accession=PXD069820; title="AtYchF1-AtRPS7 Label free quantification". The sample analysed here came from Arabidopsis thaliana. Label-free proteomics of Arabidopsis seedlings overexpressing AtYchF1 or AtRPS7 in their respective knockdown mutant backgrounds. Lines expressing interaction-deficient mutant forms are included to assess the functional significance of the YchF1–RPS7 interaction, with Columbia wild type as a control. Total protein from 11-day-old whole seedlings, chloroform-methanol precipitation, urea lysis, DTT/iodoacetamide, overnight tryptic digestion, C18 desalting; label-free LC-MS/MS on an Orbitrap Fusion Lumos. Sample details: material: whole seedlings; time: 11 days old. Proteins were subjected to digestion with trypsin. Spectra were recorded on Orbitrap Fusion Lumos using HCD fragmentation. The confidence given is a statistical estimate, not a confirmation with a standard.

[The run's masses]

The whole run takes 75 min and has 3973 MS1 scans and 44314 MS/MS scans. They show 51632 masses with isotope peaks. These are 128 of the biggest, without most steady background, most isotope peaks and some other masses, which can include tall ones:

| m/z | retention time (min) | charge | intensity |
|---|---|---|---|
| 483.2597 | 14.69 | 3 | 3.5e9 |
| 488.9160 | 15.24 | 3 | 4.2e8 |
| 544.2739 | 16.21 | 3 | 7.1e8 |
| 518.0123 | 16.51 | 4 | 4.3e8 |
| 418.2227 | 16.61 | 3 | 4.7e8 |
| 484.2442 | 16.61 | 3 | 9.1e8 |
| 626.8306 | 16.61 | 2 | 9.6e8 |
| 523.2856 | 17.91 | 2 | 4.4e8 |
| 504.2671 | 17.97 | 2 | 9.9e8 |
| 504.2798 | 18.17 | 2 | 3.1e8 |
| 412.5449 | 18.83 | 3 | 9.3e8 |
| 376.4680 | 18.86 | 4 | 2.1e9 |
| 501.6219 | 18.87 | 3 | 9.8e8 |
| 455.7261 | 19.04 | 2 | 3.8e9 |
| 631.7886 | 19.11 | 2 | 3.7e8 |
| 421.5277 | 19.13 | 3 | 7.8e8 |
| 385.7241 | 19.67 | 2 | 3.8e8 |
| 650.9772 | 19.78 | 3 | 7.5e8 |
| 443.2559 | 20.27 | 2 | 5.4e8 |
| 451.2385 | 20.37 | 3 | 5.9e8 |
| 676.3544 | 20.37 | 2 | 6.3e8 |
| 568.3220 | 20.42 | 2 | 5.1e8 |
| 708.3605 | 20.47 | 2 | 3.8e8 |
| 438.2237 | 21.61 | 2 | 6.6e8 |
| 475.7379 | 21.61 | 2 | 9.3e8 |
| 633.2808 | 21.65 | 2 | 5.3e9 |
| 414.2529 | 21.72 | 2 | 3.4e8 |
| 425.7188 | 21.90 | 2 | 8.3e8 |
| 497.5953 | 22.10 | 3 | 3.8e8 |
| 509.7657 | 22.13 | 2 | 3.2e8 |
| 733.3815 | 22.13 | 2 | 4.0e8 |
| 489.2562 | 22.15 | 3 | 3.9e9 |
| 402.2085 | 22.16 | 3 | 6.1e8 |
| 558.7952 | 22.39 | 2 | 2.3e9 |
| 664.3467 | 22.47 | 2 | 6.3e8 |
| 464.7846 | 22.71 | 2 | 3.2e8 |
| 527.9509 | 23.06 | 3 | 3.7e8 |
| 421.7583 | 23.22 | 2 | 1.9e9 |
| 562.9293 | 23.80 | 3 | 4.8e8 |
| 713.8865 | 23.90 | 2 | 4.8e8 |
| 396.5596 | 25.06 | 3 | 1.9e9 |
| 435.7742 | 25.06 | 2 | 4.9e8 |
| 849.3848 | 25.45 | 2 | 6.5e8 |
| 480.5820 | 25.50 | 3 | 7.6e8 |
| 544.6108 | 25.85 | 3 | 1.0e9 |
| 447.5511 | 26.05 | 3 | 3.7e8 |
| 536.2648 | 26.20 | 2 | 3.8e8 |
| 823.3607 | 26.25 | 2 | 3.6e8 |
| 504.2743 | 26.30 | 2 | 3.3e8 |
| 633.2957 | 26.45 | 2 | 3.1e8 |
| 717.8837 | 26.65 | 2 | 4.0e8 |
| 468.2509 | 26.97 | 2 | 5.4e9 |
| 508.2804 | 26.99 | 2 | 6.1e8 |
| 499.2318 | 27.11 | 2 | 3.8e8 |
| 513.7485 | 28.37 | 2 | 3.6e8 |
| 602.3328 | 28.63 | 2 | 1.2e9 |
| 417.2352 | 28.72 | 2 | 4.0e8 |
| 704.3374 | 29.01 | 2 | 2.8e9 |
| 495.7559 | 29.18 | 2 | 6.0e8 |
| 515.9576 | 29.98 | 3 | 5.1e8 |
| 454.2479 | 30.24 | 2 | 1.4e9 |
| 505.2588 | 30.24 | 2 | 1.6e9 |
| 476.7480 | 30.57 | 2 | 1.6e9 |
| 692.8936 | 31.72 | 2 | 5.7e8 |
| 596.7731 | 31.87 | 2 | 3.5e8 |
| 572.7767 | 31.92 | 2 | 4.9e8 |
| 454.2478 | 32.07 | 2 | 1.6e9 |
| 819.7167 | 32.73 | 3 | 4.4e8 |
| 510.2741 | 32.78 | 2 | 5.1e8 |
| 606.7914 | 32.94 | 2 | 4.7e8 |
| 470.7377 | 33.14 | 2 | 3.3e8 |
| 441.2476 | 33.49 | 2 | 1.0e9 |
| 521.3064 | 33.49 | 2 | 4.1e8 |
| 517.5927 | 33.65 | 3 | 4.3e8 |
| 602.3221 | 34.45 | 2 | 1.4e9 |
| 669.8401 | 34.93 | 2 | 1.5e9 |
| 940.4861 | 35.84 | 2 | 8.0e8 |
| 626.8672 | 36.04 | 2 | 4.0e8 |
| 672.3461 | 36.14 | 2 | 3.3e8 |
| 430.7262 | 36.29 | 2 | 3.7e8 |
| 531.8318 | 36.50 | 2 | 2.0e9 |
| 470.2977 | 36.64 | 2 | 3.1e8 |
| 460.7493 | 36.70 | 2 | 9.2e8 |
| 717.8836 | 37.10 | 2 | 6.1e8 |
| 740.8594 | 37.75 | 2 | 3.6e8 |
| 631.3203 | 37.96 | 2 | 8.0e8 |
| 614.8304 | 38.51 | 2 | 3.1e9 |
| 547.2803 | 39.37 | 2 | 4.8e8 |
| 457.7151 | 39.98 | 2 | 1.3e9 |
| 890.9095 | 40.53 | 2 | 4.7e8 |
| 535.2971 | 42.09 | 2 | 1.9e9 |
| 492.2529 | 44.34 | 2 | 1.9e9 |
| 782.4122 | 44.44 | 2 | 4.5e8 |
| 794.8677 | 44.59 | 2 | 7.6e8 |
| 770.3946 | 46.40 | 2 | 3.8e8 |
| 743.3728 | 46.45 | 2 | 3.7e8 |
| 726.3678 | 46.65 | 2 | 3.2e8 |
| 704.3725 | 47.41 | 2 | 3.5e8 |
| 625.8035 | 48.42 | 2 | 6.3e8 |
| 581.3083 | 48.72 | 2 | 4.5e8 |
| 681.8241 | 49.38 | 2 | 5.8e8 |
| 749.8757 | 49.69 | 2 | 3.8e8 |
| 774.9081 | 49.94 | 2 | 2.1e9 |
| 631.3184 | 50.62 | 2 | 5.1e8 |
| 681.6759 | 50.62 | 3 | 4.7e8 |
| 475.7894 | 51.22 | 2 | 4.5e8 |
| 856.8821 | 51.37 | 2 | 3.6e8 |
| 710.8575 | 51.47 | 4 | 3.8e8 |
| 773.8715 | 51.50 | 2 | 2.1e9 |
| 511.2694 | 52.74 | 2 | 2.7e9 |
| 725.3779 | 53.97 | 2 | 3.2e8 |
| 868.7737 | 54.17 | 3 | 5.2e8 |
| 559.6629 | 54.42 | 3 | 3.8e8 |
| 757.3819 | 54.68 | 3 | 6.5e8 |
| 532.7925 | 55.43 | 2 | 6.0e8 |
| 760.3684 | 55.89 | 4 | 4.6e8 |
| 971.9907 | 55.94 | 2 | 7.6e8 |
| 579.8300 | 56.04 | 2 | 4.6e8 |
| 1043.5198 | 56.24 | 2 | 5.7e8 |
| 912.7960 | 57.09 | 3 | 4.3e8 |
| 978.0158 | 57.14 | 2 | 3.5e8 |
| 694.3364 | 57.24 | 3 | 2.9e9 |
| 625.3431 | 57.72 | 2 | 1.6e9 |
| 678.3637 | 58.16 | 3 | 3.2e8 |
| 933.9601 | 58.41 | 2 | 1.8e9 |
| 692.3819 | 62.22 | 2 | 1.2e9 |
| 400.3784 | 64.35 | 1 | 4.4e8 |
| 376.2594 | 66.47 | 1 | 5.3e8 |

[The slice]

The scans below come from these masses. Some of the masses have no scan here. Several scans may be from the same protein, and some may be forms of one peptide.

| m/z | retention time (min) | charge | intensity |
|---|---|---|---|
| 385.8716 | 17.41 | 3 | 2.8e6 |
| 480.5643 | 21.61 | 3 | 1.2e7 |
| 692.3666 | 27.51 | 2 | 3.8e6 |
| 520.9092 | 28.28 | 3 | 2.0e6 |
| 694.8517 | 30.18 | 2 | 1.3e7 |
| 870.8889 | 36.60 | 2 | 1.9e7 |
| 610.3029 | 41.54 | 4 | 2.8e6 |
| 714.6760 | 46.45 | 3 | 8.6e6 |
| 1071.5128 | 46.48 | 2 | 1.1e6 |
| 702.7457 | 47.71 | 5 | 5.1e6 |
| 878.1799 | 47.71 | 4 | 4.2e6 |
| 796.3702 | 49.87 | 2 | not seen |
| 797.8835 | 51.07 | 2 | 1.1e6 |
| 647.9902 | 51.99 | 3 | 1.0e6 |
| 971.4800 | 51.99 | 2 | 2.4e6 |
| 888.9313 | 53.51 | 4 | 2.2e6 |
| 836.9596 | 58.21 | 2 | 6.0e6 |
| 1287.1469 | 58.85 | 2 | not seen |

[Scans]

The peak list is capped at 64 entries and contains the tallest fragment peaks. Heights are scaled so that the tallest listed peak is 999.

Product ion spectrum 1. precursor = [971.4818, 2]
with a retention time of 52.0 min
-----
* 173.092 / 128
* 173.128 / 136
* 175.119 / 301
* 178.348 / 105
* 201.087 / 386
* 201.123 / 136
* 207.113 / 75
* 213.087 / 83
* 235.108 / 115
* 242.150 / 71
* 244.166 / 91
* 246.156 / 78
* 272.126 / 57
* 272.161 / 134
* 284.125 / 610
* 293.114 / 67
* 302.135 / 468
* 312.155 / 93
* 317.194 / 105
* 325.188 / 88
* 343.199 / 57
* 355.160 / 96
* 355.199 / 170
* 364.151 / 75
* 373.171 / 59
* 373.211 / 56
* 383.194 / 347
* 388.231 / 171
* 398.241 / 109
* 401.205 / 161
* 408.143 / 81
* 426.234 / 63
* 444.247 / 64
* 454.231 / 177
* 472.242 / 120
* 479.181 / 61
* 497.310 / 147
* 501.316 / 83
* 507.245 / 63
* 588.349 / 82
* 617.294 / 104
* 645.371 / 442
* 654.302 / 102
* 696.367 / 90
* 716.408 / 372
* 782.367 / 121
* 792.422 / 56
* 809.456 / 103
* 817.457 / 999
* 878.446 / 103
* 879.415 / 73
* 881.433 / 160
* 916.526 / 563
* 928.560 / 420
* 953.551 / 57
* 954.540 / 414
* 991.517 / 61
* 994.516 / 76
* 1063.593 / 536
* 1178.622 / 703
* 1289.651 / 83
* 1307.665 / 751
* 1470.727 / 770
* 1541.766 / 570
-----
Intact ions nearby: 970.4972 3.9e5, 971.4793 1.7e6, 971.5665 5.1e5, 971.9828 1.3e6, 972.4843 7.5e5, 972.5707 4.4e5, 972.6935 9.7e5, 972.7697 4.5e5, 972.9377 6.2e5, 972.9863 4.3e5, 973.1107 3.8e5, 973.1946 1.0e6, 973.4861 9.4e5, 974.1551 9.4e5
What each peak is: 175.119 is y1+ | 246.156 is y2+ | 317.194 is y3+ | 388.231 is y4+ | 501.316 is y5+ | 588.349 is y6+ | 645.371 is y7+ | 716.408 is y8+ | 817.457 is y9+ | 916.526 is y10+ | 1063.593 is y11+ | 1178.622 is y12+ | 1307.665 is y13+ | 1470.727 is y14+ | 1541.766 is y15+ | 201.087 is b2+ | 302.135 is b3+ | 401.205 is b4+ | 472.242 is b5+ | 1289.651 is y13-H2O+ | 284.125 is b3-H2O+ | 383.194 is b4-H2O+ | 454.231 is b5-H2O+ | 617.294 is b6-H2O+ | 173.092 is a2+ | 373.211 is a4+ | 444.247 is a5+ | 173.128 is TV-CO internal | 201.123 is TV internal | 207.113 is AY-CO internal | 235.108 is AY internal | 272.161 is TVA internal | 293.114 is YE internal | 343.199 is SIAA internal | 364.151 is AYE internal | 408.143 is YED internal | 479.181 is AYED internal
Possible sequences:
1. AETVAYEDFVTAGSIAAAR (0.99)
Source protein: Obg-like ATPase 1 (ENGD-2, F4I3J0)

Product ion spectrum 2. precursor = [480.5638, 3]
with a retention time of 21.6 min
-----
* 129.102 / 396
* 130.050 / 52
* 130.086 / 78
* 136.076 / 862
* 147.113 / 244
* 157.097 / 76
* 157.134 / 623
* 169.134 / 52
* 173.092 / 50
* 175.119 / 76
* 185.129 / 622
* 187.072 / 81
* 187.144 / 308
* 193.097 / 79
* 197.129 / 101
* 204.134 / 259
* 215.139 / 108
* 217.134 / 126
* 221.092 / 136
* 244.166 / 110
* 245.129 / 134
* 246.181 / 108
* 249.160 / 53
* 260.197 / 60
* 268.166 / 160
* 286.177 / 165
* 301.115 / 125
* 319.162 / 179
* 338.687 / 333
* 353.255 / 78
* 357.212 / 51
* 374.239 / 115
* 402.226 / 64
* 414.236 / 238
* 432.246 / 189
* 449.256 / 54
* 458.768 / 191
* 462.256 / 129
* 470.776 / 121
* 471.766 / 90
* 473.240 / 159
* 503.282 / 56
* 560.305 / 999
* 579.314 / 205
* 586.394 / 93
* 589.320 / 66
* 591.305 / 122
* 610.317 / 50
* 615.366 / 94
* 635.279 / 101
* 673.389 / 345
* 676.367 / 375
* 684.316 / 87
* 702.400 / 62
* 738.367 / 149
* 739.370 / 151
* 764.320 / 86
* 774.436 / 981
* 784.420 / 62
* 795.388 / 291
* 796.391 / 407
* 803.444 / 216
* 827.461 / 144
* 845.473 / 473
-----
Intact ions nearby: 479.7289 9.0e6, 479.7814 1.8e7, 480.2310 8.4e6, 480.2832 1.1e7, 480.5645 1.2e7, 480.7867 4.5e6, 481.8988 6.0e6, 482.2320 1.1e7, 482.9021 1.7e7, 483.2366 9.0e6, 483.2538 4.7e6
What each peak is: 147.113 is y1+ | 204.134 is y2+ | 319.162 is y3+ | 432.246 is y4+ | 579.314 is y5+ | 676.367 is y6+ | 338.687 is y6++ | 635.279 is b6+ | 764.320 is b7+ | 129.102 is y1-H2O+ | 130.086 is y1-NH3+ | 414.236 is y4-H2O+ | 473.240 is PFID internal | 136.076 is immonium Y
Possible sequences:
1. NKDYGGEPFIDGK (0.70)
2. NKDYGGEPFLDGK (0.30)
These differ only by I and L, which have the same mass.
Source protein: Multiple organellar RNA editing factor 8, chloroplastic/mitochondrial (MORF8, Q9LKA5)
Apparently also in the isolation window: IATIGENIK (2+, m/z 479.78): 185.129 is b2+ | 260.197 is y2+ | 286.177 is b3+ | 374.239 is y3+ | 503.282 is y4+ | 560.305 is y5+ | 673.389 is y6+ | 774.436 is y7+ | 845.473 is y8+

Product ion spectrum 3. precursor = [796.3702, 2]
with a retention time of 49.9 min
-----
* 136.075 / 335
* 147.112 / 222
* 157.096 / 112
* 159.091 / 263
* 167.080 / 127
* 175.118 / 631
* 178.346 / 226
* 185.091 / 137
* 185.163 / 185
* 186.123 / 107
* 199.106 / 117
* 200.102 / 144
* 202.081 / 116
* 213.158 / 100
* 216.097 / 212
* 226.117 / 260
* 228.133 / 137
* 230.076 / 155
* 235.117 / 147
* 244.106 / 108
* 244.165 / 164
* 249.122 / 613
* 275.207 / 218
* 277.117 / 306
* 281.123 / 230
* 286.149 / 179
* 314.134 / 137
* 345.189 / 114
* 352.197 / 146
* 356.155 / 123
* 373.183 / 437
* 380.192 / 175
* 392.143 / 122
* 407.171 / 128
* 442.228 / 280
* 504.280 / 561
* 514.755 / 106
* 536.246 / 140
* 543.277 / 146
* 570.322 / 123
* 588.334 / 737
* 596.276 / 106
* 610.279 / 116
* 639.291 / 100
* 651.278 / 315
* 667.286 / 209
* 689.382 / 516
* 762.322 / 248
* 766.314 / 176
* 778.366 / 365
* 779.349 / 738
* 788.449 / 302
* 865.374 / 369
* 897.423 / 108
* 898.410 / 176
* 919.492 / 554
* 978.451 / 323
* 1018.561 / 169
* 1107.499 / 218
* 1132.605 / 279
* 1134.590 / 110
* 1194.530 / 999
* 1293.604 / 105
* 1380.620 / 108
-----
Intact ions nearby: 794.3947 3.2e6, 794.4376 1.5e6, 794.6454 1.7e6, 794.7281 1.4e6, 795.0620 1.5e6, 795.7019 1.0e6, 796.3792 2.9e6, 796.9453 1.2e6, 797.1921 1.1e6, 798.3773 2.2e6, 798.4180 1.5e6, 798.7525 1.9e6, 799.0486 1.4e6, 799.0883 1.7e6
What each peak is: 175.118 is y1+ | 651.278 is y5+ | 766.314 is y6+ | 865.374 is y7+ | 978.451 is y8+ | 1107.499 is y9+ | 1194.530 is y10+ | 1293.604 is y11+ | 1380.620 is y12+ | 286.149 is y2-H2O+ | 281.123 is b4-H2O+ | 380.192 is b5-H2O+ | 596.276 is b7-H2O+
Possible sequences:
1. GGPSVSEIVDSMEER (0.99)
Source protein: ATP-dependent 6-phosphofructokinase 5, chloroplastic (PFK5, Q8VYN6)
Apparently also in the isolation window: FEDNFDATSNLNVMVTPTDKK (3+, m/z 796.05): 147.112 is y1+ | 275.207 is y2+ | 277.117 is b2+ | 392.143 is b3+ | 588.334 is y5+ | 689.382 is y6+ | 788.449 is y7+ | 919.492 is y8+ | 1018.561 is y9+ | 1132.605 is y10+

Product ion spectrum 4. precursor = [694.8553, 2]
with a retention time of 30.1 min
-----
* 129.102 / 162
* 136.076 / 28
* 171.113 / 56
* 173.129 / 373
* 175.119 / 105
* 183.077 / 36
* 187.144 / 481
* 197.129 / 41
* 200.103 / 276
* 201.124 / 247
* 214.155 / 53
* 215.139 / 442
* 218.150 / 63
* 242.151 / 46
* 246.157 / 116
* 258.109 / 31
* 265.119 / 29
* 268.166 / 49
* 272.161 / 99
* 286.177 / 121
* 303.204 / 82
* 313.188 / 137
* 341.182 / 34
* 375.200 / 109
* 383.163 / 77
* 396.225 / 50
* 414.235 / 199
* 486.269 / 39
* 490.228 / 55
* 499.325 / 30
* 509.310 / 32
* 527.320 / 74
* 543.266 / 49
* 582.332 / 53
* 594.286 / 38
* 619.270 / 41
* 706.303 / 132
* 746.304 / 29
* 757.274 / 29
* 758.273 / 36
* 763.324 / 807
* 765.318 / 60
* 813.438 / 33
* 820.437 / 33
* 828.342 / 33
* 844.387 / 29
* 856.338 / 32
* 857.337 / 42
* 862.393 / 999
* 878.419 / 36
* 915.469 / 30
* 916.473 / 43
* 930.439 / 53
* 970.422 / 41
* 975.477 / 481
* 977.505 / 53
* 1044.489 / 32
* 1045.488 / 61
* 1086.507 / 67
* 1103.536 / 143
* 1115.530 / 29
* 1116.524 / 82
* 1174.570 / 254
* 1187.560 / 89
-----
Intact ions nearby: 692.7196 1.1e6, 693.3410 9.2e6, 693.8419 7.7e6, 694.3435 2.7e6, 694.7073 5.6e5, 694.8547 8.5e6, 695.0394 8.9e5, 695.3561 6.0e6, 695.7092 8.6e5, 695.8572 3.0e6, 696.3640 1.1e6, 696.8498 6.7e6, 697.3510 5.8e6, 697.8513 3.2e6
What each peak is: 175.119 is y1+ | 246.157 is y2+ | 375.200 is y3+ | 490.228 is y4+ | 619.270 is y5+ | 706.303 is y6+ | 763.324 is y7+ | 862.393 is y8+ | 975.477 is y9+ | 1103.536 is y10+ | 1174.570 is y11+ | 215.139 is b2+ | 286.177 is b3+ | 414.235 is b4+ | 527.320 is b5+ | 746.304 is y7-NH3+ | 844.387 is y8-H2O+ | 1086.507 is y10-NH3+ | 543.266 is y10-H2O++ | 197.129 is b2-H2O+ | 268.166 is b3-H2O+ | 396.225 is b4-H2O+ | 509.310 is b5-H2O+ | 187.144 is a2+ | 499.325 is a5+ | 200.103 is AQ internal | 214.155 is QI-CO internal | 242.151 is QI internal | 313.188 is LAQ internal
Possible sequences:
1. TLAQIVGSEDEAR (0.99)
Source protein: Multiple organellar RNA editing factor 8, chloroplastic/mitochondrial (MORF8, Q9LKA5)

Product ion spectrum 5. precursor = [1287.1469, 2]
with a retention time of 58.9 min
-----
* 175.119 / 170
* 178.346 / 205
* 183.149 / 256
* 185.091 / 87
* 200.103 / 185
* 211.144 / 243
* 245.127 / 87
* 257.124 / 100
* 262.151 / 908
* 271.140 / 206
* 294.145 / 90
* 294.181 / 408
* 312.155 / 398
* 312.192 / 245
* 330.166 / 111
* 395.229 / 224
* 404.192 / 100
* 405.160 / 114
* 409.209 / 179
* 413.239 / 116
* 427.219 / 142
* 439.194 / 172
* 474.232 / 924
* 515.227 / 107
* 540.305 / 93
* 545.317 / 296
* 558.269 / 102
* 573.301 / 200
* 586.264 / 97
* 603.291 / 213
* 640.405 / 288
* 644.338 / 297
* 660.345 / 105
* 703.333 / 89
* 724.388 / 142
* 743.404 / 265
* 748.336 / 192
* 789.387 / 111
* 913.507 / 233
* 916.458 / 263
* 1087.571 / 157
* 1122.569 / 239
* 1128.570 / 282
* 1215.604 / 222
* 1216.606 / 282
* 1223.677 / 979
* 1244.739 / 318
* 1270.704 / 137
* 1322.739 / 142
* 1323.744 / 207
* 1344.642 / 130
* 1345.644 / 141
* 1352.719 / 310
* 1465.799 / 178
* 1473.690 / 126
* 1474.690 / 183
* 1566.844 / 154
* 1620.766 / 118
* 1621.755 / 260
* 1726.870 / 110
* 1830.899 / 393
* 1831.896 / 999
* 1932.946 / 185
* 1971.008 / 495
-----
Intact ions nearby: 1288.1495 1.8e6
What each peak is: 175.119 is y1+ | 262.151 is y2+ | 474.232 is y4+ | 573.301 is y5+ | 644.338 is y6+ | 743.404 is y7+ | 913.507 is y9+ | 1223.677 is y12+ | 1352.719 is y13+ | 1465.799 is y14+ | 1566.844 is y15+ | 1726.870 is y16+ | 1971.008 is y18+ | 200.103 is b2+ | 271.140 is b3+ | 603.291 is b6+ | 1830.899 is b17+ | 245.127 is y2-NH3+ | 724.388 is y14-H2O++ | 439.194 is b5-NH3+ | 586.264 is b6-NH3+ | 257.124 is AAN internal | 312.155 is VPD internal | 404.192 is AANF internal | 405.160 is PFC(cam) internal | 748.336 is PFC(cam)TIE internal
Possible sequences:
1. AQAANFPFC(cam)TIEPNVGIVAVPDSR (0.99)
Source protein: Obg-like ATPase 1 (ENGD-2, F4I3J0)

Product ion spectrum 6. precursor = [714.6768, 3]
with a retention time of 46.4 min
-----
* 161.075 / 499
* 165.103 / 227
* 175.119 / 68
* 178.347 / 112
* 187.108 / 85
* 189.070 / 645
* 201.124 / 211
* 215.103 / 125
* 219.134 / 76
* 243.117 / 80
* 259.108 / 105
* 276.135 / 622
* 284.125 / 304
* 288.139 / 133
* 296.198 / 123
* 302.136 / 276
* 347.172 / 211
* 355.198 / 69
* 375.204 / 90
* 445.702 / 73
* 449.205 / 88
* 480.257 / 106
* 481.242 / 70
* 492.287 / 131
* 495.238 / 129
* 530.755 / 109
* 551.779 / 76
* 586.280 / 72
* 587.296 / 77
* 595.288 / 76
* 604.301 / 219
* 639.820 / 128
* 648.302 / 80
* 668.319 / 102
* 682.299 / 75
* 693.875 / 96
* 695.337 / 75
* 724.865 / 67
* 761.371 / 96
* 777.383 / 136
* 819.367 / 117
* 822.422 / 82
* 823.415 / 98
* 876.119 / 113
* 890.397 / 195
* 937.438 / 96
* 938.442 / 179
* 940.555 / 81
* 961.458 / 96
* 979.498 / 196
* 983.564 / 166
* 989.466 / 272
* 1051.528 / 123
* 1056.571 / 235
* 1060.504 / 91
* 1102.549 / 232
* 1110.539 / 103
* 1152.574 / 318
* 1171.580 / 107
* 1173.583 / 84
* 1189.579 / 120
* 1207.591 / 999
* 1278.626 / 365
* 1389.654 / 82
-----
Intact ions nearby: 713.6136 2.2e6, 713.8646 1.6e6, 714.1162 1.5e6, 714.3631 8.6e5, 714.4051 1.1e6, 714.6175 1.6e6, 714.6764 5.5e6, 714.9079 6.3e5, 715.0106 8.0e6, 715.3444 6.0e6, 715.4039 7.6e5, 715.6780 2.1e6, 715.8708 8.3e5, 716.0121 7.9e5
What each peak is: 219.134 is y2+ | 979.498 is y10+ | 1110.539 is y11+ | 1207.591 is y12+ | 604.301 is y12++ | 1278.626 is y13+ | 639.820 is y13++ | 777.383 is y15++ | 189.070 is b2+ | 288.139 is b3+ | 201.124 is y2-H2O+ | 481.242 is y10-H2O++ | 1189.579 is y12-H2O+ | 595.288 is y12-H2O++ | 1389.654 is y14-NH3+ | 695.337 is y14-NH3++ | 161.075 is a2+ | 284.125 is VDS-H2O internal | 302.136 is VDS internal | 347.172 is FQA internal | 375.204 is VFQ internal | 449.205 is DSVF internal
Possible sequences:
1. GMVDSVFQAPMGTGTHHAVLS (0.90)
Source protein: Ribulose bisphosphate carboxylase/oxygenase activase, chloroplastic (RCA, P10896)

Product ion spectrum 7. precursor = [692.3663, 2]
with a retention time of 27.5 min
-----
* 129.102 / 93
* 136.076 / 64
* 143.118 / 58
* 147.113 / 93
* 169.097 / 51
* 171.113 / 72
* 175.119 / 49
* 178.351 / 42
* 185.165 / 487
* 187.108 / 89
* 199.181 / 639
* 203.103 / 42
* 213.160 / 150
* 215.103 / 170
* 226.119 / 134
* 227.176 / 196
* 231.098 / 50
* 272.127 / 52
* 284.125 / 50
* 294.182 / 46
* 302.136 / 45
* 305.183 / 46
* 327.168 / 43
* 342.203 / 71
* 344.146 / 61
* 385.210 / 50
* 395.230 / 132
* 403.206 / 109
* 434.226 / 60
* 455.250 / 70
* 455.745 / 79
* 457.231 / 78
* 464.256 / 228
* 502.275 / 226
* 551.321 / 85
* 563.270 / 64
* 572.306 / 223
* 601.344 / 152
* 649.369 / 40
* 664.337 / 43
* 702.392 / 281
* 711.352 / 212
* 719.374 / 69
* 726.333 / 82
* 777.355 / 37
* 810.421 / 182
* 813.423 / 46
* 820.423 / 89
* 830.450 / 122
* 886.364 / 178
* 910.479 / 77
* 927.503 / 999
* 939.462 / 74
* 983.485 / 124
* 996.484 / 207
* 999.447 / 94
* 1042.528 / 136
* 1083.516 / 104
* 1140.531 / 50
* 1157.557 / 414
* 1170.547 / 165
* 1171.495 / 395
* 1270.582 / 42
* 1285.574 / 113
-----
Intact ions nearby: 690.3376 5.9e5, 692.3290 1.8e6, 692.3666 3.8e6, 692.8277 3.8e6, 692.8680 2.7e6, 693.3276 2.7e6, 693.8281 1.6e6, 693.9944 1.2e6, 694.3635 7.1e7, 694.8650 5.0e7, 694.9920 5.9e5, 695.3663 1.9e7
What each peak is: 175.119 is y1+ | 403.206 is y3+ | 502.275 is y4+ | 601.344 is y5+ | 702.392 is y6+ | 830.450 is y7+ | 927.503 is y8+ | 464.256 is y8++ | 1042.528 is y9+ | 1157.557 is y10+ | 227.176 is b2+ | 342.203 is b3+ | 457.231 is b4+ | 813.423 is y7-NH3+ | 910.479 is y8-NH3+ | 455.250 is y8-H2O++ | 455.745 is y8-NH3++ | 1140.531 is y10-NH3+ | 664.337 is b6-H2O+ | 199.181 is a2+ | 226.119 is PQ internal | 327.168 is PQT internal | 344.146 is IDD internal
Possible sequences:
1. LIDDPQTVVNNR (0.99)
Source protein: TOM1-like protein 1 (TOL1, Q9LFL3)
Apparently also in the isolation window: VDSSGEVC(cam)GVTFK (2+, m/z 692.83): 147.113 is y1+ | 215.103 is b2+ | 294.182 is y2+ | 302.136 is b3+ | 395.230 is y3+ | 551.321 is y5+ | 711.352 is y6+ | 810.421 is y7+ | 939.462 is y8+ | 996.484 is y9+ | 1083.516 is y10+ | 1170.547 is y11+ | 1285.574 is y12+

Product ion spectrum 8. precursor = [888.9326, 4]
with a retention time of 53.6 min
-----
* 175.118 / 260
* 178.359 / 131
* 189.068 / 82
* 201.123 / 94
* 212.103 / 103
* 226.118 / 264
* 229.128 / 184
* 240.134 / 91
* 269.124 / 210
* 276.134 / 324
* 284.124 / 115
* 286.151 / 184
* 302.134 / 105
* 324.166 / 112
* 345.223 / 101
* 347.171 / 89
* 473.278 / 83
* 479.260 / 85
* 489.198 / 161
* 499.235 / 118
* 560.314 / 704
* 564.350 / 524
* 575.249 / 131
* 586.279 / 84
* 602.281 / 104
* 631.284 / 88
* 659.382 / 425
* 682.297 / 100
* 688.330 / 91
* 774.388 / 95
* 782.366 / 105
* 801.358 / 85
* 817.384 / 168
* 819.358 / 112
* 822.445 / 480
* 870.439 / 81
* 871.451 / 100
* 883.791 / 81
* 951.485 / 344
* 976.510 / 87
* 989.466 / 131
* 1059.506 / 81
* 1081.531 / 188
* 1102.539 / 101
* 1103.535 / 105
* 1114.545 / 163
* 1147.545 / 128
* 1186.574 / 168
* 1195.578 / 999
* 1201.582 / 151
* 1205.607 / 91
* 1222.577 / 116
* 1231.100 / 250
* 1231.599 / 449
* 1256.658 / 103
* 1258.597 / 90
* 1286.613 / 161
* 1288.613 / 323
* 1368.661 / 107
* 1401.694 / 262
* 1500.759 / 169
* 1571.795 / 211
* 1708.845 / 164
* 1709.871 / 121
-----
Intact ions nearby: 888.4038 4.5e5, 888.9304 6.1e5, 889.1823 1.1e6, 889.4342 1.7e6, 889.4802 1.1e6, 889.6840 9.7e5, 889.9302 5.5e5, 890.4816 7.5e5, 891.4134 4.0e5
What each peak is: 175.118 is y1+ | 345.223 is y3+ | 473.278 is y4+ | 560.314 is y5+ | 659.382 is y6+ | 822.445 is y7+ | 951.485 is y8+ | 1114.545 is y9+ | 1201.582 is y10+ | 1288.613 is y11+ | 1401.694 is y12+ | 1500.759 is y13+ | 1571.795 is y14+ | 1708.845 is y15+ | 1081.531 is y20++ | 1195.578 is y22++ | 1231.100 is y23++ | 1368.661 is y25++ | 229.128 is b2+ | 286.151 is b3+ | 631.284 is b6+ | 817.384 is b8+ | 1186.574 is y22-H2O++ | 1222.577 is y23-NH3++ | 1286.613 is y24-NH3++ | 212.103 is b2-NH3+ | 269.124 is b3-NH3+ | 499.235 is b5-NH3+ | 189.068 is GM internal | 201.123 is LS internal | 276.134 is FQ internal | 284.124 is VDS-H2O internal | 302.134 is VDS internal | 347.171 is FQA internal | 1231.599 is y23++ isotope
Possible sequences:
1. (carb)-GKGMVDSVFQAPMGTGTHHAVLSSYEYVSQGLR (0.45)
2. GK(carb)GMVDSVFQAPMGTGTHHAVLSSYEYVSQGLR (0.45)
The site of the modification is ambiguous.
Source protein: Ribulose bisphosphate carboxylase/oxygenase activase, chloroplastic (RCA, P10896)

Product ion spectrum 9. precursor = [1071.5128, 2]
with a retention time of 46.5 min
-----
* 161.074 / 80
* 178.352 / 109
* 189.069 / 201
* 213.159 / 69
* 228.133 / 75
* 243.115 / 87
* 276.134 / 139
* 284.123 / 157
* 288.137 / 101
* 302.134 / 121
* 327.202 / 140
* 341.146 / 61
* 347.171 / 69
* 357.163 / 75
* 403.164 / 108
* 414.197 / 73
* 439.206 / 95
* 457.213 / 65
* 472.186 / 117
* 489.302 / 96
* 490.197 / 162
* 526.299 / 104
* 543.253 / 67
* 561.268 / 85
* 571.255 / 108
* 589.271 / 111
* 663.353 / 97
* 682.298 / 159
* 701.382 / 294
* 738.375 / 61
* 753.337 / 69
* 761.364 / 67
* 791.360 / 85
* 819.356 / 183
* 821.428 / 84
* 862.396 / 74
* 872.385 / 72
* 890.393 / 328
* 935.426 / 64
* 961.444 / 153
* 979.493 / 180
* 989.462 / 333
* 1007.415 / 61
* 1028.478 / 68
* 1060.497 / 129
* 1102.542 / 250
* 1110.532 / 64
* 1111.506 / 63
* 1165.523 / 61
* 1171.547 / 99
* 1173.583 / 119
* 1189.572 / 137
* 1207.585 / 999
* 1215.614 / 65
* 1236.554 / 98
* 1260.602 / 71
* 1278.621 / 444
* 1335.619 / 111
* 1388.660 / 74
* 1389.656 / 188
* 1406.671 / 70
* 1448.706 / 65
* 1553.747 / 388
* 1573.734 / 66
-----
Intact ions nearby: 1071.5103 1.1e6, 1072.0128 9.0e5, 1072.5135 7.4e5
The same neutral mass as scan 6, at another charge and at about the same time. Shared peaks include that scan's b2+, b3+, y10+, y11+, y12+ and y13+.
What each peak is: 526.299 is y5+ | 663.353 is y6+ | 821.428 is y8+ | 979.493 is y10+ | 1110.532 is y11+ | 1207.585 is y12+ | 1278.621 is y13+ | 1406.671 is y14+ | 1553.747 is y15+ | 189.069 is b2+ | 288.137 is b3+ | 403.164 is b4+ | 490.197 is b5+ | 935.426 is b9+ | 1189.572 is y12-H2O+ | 1260.602 is y13-H2O+ | 1388.660 is y14-H2O+ | 1389.656 is y14-NH3+ | 472.186 is b5-H2O+ | 571.255 is b6-H2O+ | 161.074 is a2+ | 213.159 is VL internal | 276.134 is FQ internal | 284.123 is VDS-H2O internal | 302.134 is VDS internal | 347.171 is FQA internal
Possible sequences:
1. GMVDSVFQAPMGTGTHHAVLS (0.99)
Source protein: Ribulose bisphosphate carboxylase/oxygenase activase, chloroplastic (RCA, P10896)

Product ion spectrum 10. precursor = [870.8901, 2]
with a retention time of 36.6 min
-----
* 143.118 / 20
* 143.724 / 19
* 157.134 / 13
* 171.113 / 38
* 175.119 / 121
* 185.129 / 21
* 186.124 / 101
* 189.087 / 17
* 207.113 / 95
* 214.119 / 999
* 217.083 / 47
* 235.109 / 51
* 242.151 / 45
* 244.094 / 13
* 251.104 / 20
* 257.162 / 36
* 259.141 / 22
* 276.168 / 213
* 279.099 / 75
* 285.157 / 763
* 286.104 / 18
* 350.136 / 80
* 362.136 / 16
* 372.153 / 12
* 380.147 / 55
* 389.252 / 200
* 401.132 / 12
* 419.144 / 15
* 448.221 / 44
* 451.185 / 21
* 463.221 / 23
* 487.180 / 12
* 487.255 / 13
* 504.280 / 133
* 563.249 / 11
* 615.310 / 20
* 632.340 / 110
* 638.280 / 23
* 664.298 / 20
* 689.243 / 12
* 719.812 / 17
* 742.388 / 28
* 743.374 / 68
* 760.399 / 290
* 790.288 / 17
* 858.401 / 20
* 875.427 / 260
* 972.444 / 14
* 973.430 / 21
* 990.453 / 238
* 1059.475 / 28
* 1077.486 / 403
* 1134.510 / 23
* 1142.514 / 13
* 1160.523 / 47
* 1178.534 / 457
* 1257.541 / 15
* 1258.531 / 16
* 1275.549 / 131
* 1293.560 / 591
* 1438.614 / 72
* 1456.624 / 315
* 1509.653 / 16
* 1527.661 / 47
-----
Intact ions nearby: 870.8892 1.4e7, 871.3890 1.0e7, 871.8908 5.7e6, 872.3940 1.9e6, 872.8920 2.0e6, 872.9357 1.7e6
What each peak is: 175.119 is y1+ | 276.168 is y2+ | 389.252 is y3+ | 504.280 is y4+ | 632.340 is y5+ | 760.399 is y6+ | 875.427 is y7+ | 990.453 is y8+ | 1077.486 is y9+ | 1178.534 is y10+ | 1293.560 is y11+ | 1456.624 is y12+ | 1527.661 is y13+ | 214.119 is b2+ | 285.157 is b3+ | 448.221 is b4+ | 563.249 is b5+ | 664.298 is b6+ | 259.141 is y2-NH3+ | 487.255 is y4-NH3+ | 615.310 is y5-NH3+ | 742.388 is y6-H2O+ | 743.374 is y6-NH3+ | 858.401 is y7-NH3+ | 972.444 is y8-H2O+ | 973.430 is y8-NH3+ | 1059.475 is y9-H2O+ | 1160.523 is y10-H2O+ | 1275.549 is y11-H2O+ | 638.280 is y11-H2O++ | 1438.614 is y12-H2O+ | 719.812 is y12-H2O++ | 1509.653 is y13-H2O+ | 186.124 is a2+ | 257.162 is a3+ | 157.134 is LA-CO internal | 185.129 is LA internal | 189.087 is TS internal | 207.113 is AY-CO internal | 217.083 is DT internal | 235.109 is AY internal | 244.094 is DQ internal | 251.104 is YD-CO internal | 279.099 is YD internal | 350.136 is AYD internal | 362.136 is YDT-H2O internal | 372.153 is DQQ internal | 380.147 is YDT internal | 419.144 is DTSD internal | 451.185 is AYDT internal | 463.221 is LAYD internal | 487.180 is DDQQ internal
Possible sequences:
1. (carb)-GLAYDTSDDQQDITR (0.90)
Source protein: Ribulose bisphosphate carboxylase/oxygenase activase, chloroplastic (RCA, P10896)

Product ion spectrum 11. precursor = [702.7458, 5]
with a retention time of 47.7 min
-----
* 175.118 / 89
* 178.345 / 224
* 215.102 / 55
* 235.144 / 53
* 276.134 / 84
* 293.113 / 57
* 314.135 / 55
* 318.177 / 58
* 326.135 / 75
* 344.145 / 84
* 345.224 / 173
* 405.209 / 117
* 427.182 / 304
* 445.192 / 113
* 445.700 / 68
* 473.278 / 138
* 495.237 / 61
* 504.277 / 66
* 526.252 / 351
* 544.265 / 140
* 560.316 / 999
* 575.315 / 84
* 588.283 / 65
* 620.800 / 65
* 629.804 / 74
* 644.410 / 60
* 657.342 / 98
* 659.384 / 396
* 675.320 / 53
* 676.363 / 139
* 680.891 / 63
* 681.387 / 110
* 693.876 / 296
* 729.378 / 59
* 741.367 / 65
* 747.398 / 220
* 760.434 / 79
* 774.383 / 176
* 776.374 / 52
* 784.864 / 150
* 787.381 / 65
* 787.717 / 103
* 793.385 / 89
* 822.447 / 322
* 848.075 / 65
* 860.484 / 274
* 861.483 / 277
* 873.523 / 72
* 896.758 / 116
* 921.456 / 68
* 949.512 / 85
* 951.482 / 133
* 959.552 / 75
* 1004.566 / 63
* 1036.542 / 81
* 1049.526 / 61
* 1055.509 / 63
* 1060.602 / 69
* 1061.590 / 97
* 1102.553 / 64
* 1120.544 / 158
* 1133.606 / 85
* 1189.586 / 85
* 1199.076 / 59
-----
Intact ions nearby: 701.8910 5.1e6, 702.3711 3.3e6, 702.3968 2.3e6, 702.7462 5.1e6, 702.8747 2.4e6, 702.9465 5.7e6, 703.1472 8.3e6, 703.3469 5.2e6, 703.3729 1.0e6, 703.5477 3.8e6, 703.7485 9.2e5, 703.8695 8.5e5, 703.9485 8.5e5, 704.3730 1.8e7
What each peak is: 175.118 is y1+ | 345.224 is y3+ | 473.278 is y4+ | 560.316 is y5+ | 659.384 is y6+ | 822.447 is y7+ | 951.482 is y8+ | 588.283 is b6+ | 675.320 is b7+ | 774.383 is b8+ | 921.456 is b9+ | 1049.526 is b10+ | 1120.544 is b11+ | 741.367 is b22+++ | 896.758 is b26+++ | 1102.553 is b11-H2O+ | 1189.586 is b24-H2O++
Possible sequences:
1. GKGMVDSVFQAPMGTGTHHAVLSSYEYVSQGLR (0.90)
Source protein: Ribulose bisphosphate carboxylase/oxygenase activase, chloroplastic (RCA, P10896)

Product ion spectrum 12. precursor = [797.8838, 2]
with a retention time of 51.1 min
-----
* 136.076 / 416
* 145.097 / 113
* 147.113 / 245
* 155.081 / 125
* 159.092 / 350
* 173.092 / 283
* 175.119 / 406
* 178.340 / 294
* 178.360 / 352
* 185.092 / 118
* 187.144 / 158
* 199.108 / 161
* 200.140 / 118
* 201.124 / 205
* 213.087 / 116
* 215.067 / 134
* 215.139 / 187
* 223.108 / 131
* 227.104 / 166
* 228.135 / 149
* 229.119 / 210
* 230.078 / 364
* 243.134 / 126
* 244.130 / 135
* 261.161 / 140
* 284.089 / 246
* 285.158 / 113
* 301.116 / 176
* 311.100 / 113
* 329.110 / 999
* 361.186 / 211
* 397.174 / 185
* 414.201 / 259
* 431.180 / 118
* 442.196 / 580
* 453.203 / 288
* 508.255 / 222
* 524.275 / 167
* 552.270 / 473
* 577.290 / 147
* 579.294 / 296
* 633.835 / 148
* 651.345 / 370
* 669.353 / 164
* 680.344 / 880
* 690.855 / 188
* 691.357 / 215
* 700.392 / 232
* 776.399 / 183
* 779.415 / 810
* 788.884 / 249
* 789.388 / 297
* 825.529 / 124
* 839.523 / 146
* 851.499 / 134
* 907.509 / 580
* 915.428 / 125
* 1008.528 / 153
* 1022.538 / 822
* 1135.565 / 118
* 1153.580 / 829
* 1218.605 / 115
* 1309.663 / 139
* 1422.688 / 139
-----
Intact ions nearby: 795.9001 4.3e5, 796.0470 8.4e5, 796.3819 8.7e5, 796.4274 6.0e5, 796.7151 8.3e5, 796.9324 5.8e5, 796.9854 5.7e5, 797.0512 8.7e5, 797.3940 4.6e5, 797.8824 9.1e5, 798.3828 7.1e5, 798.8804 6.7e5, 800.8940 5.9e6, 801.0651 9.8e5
What each peak is: 175.119 is y1+ | 361.186 is y3+ | 508.255 is y4+ | 579.294 is y5+ | 680.344 is y6+ | 779.415 is y7+ | 907.509 is y8+ | 1022.538 is y9+ | 1153.580 is y10+ | 577.290 is y10++ | 633.835 is y11++ | 690.855 is y12++ | 215.067 is b2+ | 329.110 is b3+ | 442.196 is b4+ | 915.428 is b8+ | 1135.565 is y10-H2O+ | 311.100 is b3-H2O+ | 301.116 is a3+ | 414.201 is a4+ | 788.884 is prec-H2O++ | 789.388 is prec-NH3++ | 145.097 is TA-CO internal | 155.081 is TA-H2O internal | 173.092 is TA internal | 200.140 is NL-CO internal | 201.124 is VT internal | 228.135 is NL internal | 230.078 is DN internal | 244.130 is DK internal | 691.357 is y12++ isotope
Possible sequences:
1. (ac)-GDNLMDKVTAFGER (0.99)
Source protein: TOM1-like protein 1 (TOL1, Q9LFL3)

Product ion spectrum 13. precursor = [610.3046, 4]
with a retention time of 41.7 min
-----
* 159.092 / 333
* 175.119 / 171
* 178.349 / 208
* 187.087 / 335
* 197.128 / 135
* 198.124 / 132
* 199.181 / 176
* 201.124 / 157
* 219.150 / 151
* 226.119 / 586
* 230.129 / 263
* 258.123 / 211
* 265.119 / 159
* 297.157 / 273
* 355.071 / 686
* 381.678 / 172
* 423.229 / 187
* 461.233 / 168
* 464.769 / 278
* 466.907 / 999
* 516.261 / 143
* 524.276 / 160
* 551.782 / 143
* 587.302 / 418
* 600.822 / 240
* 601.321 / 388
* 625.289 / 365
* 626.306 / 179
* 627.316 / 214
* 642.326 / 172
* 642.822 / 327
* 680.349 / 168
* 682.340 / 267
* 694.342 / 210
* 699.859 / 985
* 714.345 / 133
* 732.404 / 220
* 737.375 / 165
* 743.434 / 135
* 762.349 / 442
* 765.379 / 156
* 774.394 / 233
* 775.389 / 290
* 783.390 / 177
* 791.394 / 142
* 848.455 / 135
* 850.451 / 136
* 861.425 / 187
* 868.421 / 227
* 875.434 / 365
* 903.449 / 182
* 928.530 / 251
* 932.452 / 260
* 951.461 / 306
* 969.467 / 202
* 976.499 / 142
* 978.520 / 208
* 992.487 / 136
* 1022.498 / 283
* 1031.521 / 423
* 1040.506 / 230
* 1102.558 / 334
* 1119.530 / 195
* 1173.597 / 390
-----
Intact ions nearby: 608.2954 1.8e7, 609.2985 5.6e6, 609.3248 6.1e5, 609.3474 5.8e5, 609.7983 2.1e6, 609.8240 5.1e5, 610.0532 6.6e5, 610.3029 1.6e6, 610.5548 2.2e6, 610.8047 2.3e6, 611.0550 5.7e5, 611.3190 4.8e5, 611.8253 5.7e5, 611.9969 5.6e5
What each peak is: 423.229 is y3+ | 625.289 is y5+ | 762.349 is y6+ | 381.678 is y6++ | 875.434 is y7+ | 1031.521 is y9+ | 516.261 is y9++ | 1102.558 is y10+ | 551.782 is y10++ | 1173.597 is y11+ | 587.302 is y11++ | 699.859 is y13++ | 466.907 is y13+++ | 524.276 is y15+++ | 258.123 is b2+ | 680.349 is b6+ | 737.375 is b7+ | 868.421 is b8+ | 969.467 is b9+ | 1040.506 is b10+ | 642.326 is y12-H2O++ | 642.822 is y12-NH3++ | 951.461 is b9-H2O+ | 1022.498 is b10-H2O+ | 230.129 is a2+ | 198.124 is PQ-CO internal | 226.119 is PQ internal | 297.157 is APQ internal | 159.092 is immonium W
Possible sequences:
1. AWTIHAGMTAPQAAGVIHSDFEK (0.99)
Source protein: Obg-like ATPase 1 (ENGD-2, F4I3J0)

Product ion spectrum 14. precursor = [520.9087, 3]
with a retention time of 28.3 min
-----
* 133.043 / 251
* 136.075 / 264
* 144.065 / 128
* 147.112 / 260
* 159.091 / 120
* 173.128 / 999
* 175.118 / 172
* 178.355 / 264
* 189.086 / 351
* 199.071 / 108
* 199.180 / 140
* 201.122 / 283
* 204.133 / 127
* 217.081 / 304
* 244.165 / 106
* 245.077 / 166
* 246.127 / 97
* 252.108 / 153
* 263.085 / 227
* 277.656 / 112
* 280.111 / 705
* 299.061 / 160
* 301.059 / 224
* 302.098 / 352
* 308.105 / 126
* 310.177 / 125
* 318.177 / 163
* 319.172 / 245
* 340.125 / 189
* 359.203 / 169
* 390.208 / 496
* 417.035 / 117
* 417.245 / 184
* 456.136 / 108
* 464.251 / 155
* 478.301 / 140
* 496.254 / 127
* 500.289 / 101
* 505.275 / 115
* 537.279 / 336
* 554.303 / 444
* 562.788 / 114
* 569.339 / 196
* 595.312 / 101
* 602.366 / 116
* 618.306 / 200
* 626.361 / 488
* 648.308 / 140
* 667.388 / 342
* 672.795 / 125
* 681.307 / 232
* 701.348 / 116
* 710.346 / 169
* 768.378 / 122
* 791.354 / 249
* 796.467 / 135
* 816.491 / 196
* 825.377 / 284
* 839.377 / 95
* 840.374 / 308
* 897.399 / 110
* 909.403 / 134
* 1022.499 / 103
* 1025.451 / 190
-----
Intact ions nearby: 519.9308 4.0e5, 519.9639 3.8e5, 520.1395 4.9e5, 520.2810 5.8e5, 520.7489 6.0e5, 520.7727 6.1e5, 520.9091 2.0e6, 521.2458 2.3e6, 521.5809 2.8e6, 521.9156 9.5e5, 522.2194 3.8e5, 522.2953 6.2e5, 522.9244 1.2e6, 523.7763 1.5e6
What each peak is: 147.112 is y1+ | 204.133 is y2+ | 318.177 is y3+ | 417.245 is y4+ | 554.303 is y5+ | 277.656 is y5++ | 667.388 is y6+ | 505.275 is y9++ | 562.788 is y10++ | 308.105 is b2+ | 537.279 is y5-NH3+ | 618.306 is y11-H2O++ | 133.043 is a1+ | 280.111 is a2+
Possible sequences:
1. C(cam)FEDNDIIHVNGK (0.99)
Source protein: Obg-like ATPase 1 (ENGD-2, F4I3J0)
Apparently also in the isolation window: SLDSHIEDQFASGR (3+, m/z 521.25): 175.118 is y1+ | 201.122 is b2+ | 319.172 is y3+ | 390.208 is y4+ | 897.399 is b8+ | 909.403 is y8+ | 1025.451 is b9+

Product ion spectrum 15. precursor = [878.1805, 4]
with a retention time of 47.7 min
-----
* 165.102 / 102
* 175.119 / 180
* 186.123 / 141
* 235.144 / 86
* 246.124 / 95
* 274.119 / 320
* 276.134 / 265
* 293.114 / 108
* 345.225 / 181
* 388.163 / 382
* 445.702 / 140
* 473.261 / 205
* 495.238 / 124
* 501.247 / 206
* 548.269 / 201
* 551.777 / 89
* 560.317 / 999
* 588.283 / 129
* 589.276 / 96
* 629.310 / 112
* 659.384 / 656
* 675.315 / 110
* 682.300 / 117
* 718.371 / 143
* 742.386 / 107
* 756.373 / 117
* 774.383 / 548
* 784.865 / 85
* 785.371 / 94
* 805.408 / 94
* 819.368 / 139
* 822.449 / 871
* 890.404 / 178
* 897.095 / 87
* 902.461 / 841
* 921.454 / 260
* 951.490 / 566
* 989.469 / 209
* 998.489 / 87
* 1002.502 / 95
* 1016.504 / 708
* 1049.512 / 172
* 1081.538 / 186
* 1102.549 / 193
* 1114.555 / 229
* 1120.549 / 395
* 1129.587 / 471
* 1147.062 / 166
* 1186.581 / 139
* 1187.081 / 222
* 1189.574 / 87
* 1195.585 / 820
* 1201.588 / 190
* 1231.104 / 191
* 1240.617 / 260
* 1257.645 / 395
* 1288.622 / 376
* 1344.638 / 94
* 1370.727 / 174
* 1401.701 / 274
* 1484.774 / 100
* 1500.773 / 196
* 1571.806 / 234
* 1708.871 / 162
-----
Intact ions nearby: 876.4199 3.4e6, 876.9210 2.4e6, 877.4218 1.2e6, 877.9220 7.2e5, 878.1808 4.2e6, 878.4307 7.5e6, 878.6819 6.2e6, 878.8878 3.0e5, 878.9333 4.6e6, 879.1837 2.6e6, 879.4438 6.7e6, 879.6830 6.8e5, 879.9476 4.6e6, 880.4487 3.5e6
The same neutral mass as scan 11, in a different charge state and at about the same time. Recurring here: scan 11's b10+, b11+, y1+, y3+, y5+, y6+, y7+ and y8+.
What each peak is: 175.119 is y1+ | 345.225 is y3+ | 560.317 is y5+ | 659.384 is y6+ | 822.449 is y7+ | 951.490 is y8+ | 1114.555 is y9+ | 1201.588 is y10+ | 1288.622 is y11+ | 1401.701 is y12+ | 1500.773 is y13+ | 1571.806 is y14+ | 1708.871 is y15+ | 1002.502 is y18++ | 1081.538 is y20++ | 1147.062 is y21++ | 1195.585 is y22++ | 1231.104 is y23++ | 186.123 is b2+ | 588.283 is b6+ | 675.315 is b7+ | 774.383 is b8+ | 921.454 is b9+ | 1049.512 is b10+ | 1120.549 is b11+ | 1344.638 is b26++ | 1186.581 is y22-H2O++ | 1187.081 is y22-NH3++ | 756.373 is b8-H2O+ | 551.777 is b11-H2O++ | 1189.574 is b24-H2O++ | 276.134 is FQ internal | 293.114 is YE internal
Possible sequences:
1. GKGMVDSVFQAPMGTGTHHAVLSSYEYVSQGLR (0.99)
Source protein: Ribulose bisphosphate carboxylase/oxygenase activase, chloroplastic (RCA, P10896)

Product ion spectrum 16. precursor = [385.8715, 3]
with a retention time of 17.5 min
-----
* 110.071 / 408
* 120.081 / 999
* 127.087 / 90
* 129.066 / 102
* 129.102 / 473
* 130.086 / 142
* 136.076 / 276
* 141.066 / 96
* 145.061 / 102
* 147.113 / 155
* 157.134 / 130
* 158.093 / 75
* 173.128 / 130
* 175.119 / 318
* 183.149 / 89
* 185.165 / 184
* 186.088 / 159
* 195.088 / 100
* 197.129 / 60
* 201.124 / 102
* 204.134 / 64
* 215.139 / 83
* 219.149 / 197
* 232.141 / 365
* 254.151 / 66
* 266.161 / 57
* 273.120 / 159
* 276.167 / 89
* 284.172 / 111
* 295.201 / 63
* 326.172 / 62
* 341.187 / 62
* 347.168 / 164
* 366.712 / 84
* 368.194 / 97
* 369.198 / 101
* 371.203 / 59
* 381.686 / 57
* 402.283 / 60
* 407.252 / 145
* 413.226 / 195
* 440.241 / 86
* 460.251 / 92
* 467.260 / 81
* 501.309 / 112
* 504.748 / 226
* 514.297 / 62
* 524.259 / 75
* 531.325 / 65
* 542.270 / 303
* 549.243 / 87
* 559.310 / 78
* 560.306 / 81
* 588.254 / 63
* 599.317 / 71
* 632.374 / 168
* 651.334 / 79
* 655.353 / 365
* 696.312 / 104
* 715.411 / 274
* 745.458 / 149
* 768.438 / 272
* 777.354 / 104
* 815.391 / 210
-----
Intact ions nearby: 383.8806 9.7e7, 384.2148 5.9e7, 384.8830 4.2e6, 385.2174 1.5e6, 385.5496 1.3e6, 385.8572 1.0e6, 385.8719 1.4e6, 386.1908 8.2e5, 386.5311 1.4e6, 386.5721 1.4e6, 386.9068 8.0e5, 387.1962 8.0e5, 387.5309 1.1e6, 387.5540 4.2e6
What each peak is: 147.113 is y1+ | 284.172 is y2+ | 371.203 is y3+ | 599.317 is y5+ | 815.391 is y7+ | 129.066 is b2+ | 129.102 is y1-H2O+ | 130.086 is y1-NH3+ | 266.161 is y2-H2O+ | 467.260 is y4-NH3+ | 110.071 is immonium H
Possible sequences:
1. GALVSEDLSHK (0.90)
Source protein: Multiple organellar RNA editing factor 8, chloroplastic/mitochondrial (MORF8, Q9LKA5)

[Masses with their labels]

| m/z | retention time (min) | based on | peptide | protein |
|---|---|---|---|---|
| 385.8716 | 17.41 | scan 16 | GALVSEDLSHK | MORF8 |
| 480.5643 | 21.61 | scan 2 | NKDYGGEPFIDGK (I or L uncertain) | MORF8 |
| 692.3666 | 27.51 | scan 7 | LIDDPQTVVNNR | TOL1 |
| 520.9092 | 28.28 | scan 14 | C(cam)FEDNDIIHVNGK | ENGD-2 |
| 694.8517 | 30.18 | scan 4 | TLAQIVGSEDEAR | MORF8 |
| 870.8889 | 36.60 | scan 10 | (carb)-GLAYDTSDDQQDITR | RCA |
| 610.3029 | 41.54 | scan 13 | AWTIHAGMTAPQAAGVIHSDFEK | ENGD-2 |
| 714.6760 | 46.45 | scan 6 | GMVDSVFQAPMGTGTHHAVLS | RCA |
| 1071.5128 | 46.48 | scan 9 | GMVDSVFQAPMGTGTHHAVLS | RCA |
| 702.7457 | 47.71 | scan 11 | GKGMVDSVFQAPMGTGTHHAVLSSYEYVSQGLR | RCA |
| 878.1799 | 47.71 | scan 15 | GKGMVDSVFQAPMGTGTHHAVLSSYEYVSQGLR | RCA |
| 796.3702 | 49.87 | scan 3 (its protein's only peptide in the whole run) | GGPSVSEIVDSMEER | PFK5 (rests on one peptide) |
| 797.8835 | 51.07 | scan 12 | (ac)-GDNLMDKVTAFGER | TOL1 |
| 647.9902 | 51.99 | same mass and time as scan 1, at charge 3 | AETVAYEDFVTAGSIAAAR | ENGD-2 |
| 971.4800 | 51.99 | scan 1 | AETVAYEDFVTAGSIAAAR | ENGD-2 |
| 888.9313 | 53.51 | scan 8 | (carb)-GKGMVDSVFQAPMGTGTHHAVLSSYEYVSQGLR (site uncertain) | RCA |
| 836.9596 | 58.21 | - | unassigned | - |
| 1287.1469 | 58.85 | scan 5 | AQAANFPFC(cam)TIEPNVGIVAVPDSR | ENGD-2 |

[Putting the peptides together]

- Scans 1, 5, 13 and 14: 4 peptides of Obg-like ATPase 1 (ENGD-2, F4I3J0). These scans cover residues 79-102, 158-170, 350-372 and 377-395 of its 421 residues.
- Scans 2, 4 and 16: 3 peptides of Multiple organellar RNA editing factor 8, chloroplastic/mitochondrial (MORF8, Q9LKA5). These scans cover residues 123-135, 150-160 and 180-192 of its 395 residues.
- Scans 6, 8, 9, 10, 11 and 15: 3 peptides of Ribulose bisphosphate carboxylase/oxygenase activase, chloroplastic (RCA, P10896). These scans cover residues 73-120 of its 474 residues.
- Scans 7 and 12: 2 peptides of TOM1-like protein 1 (TOL1, Q9LFL3). These scans cover residues 2-15 and 134-145 of its 407 residues.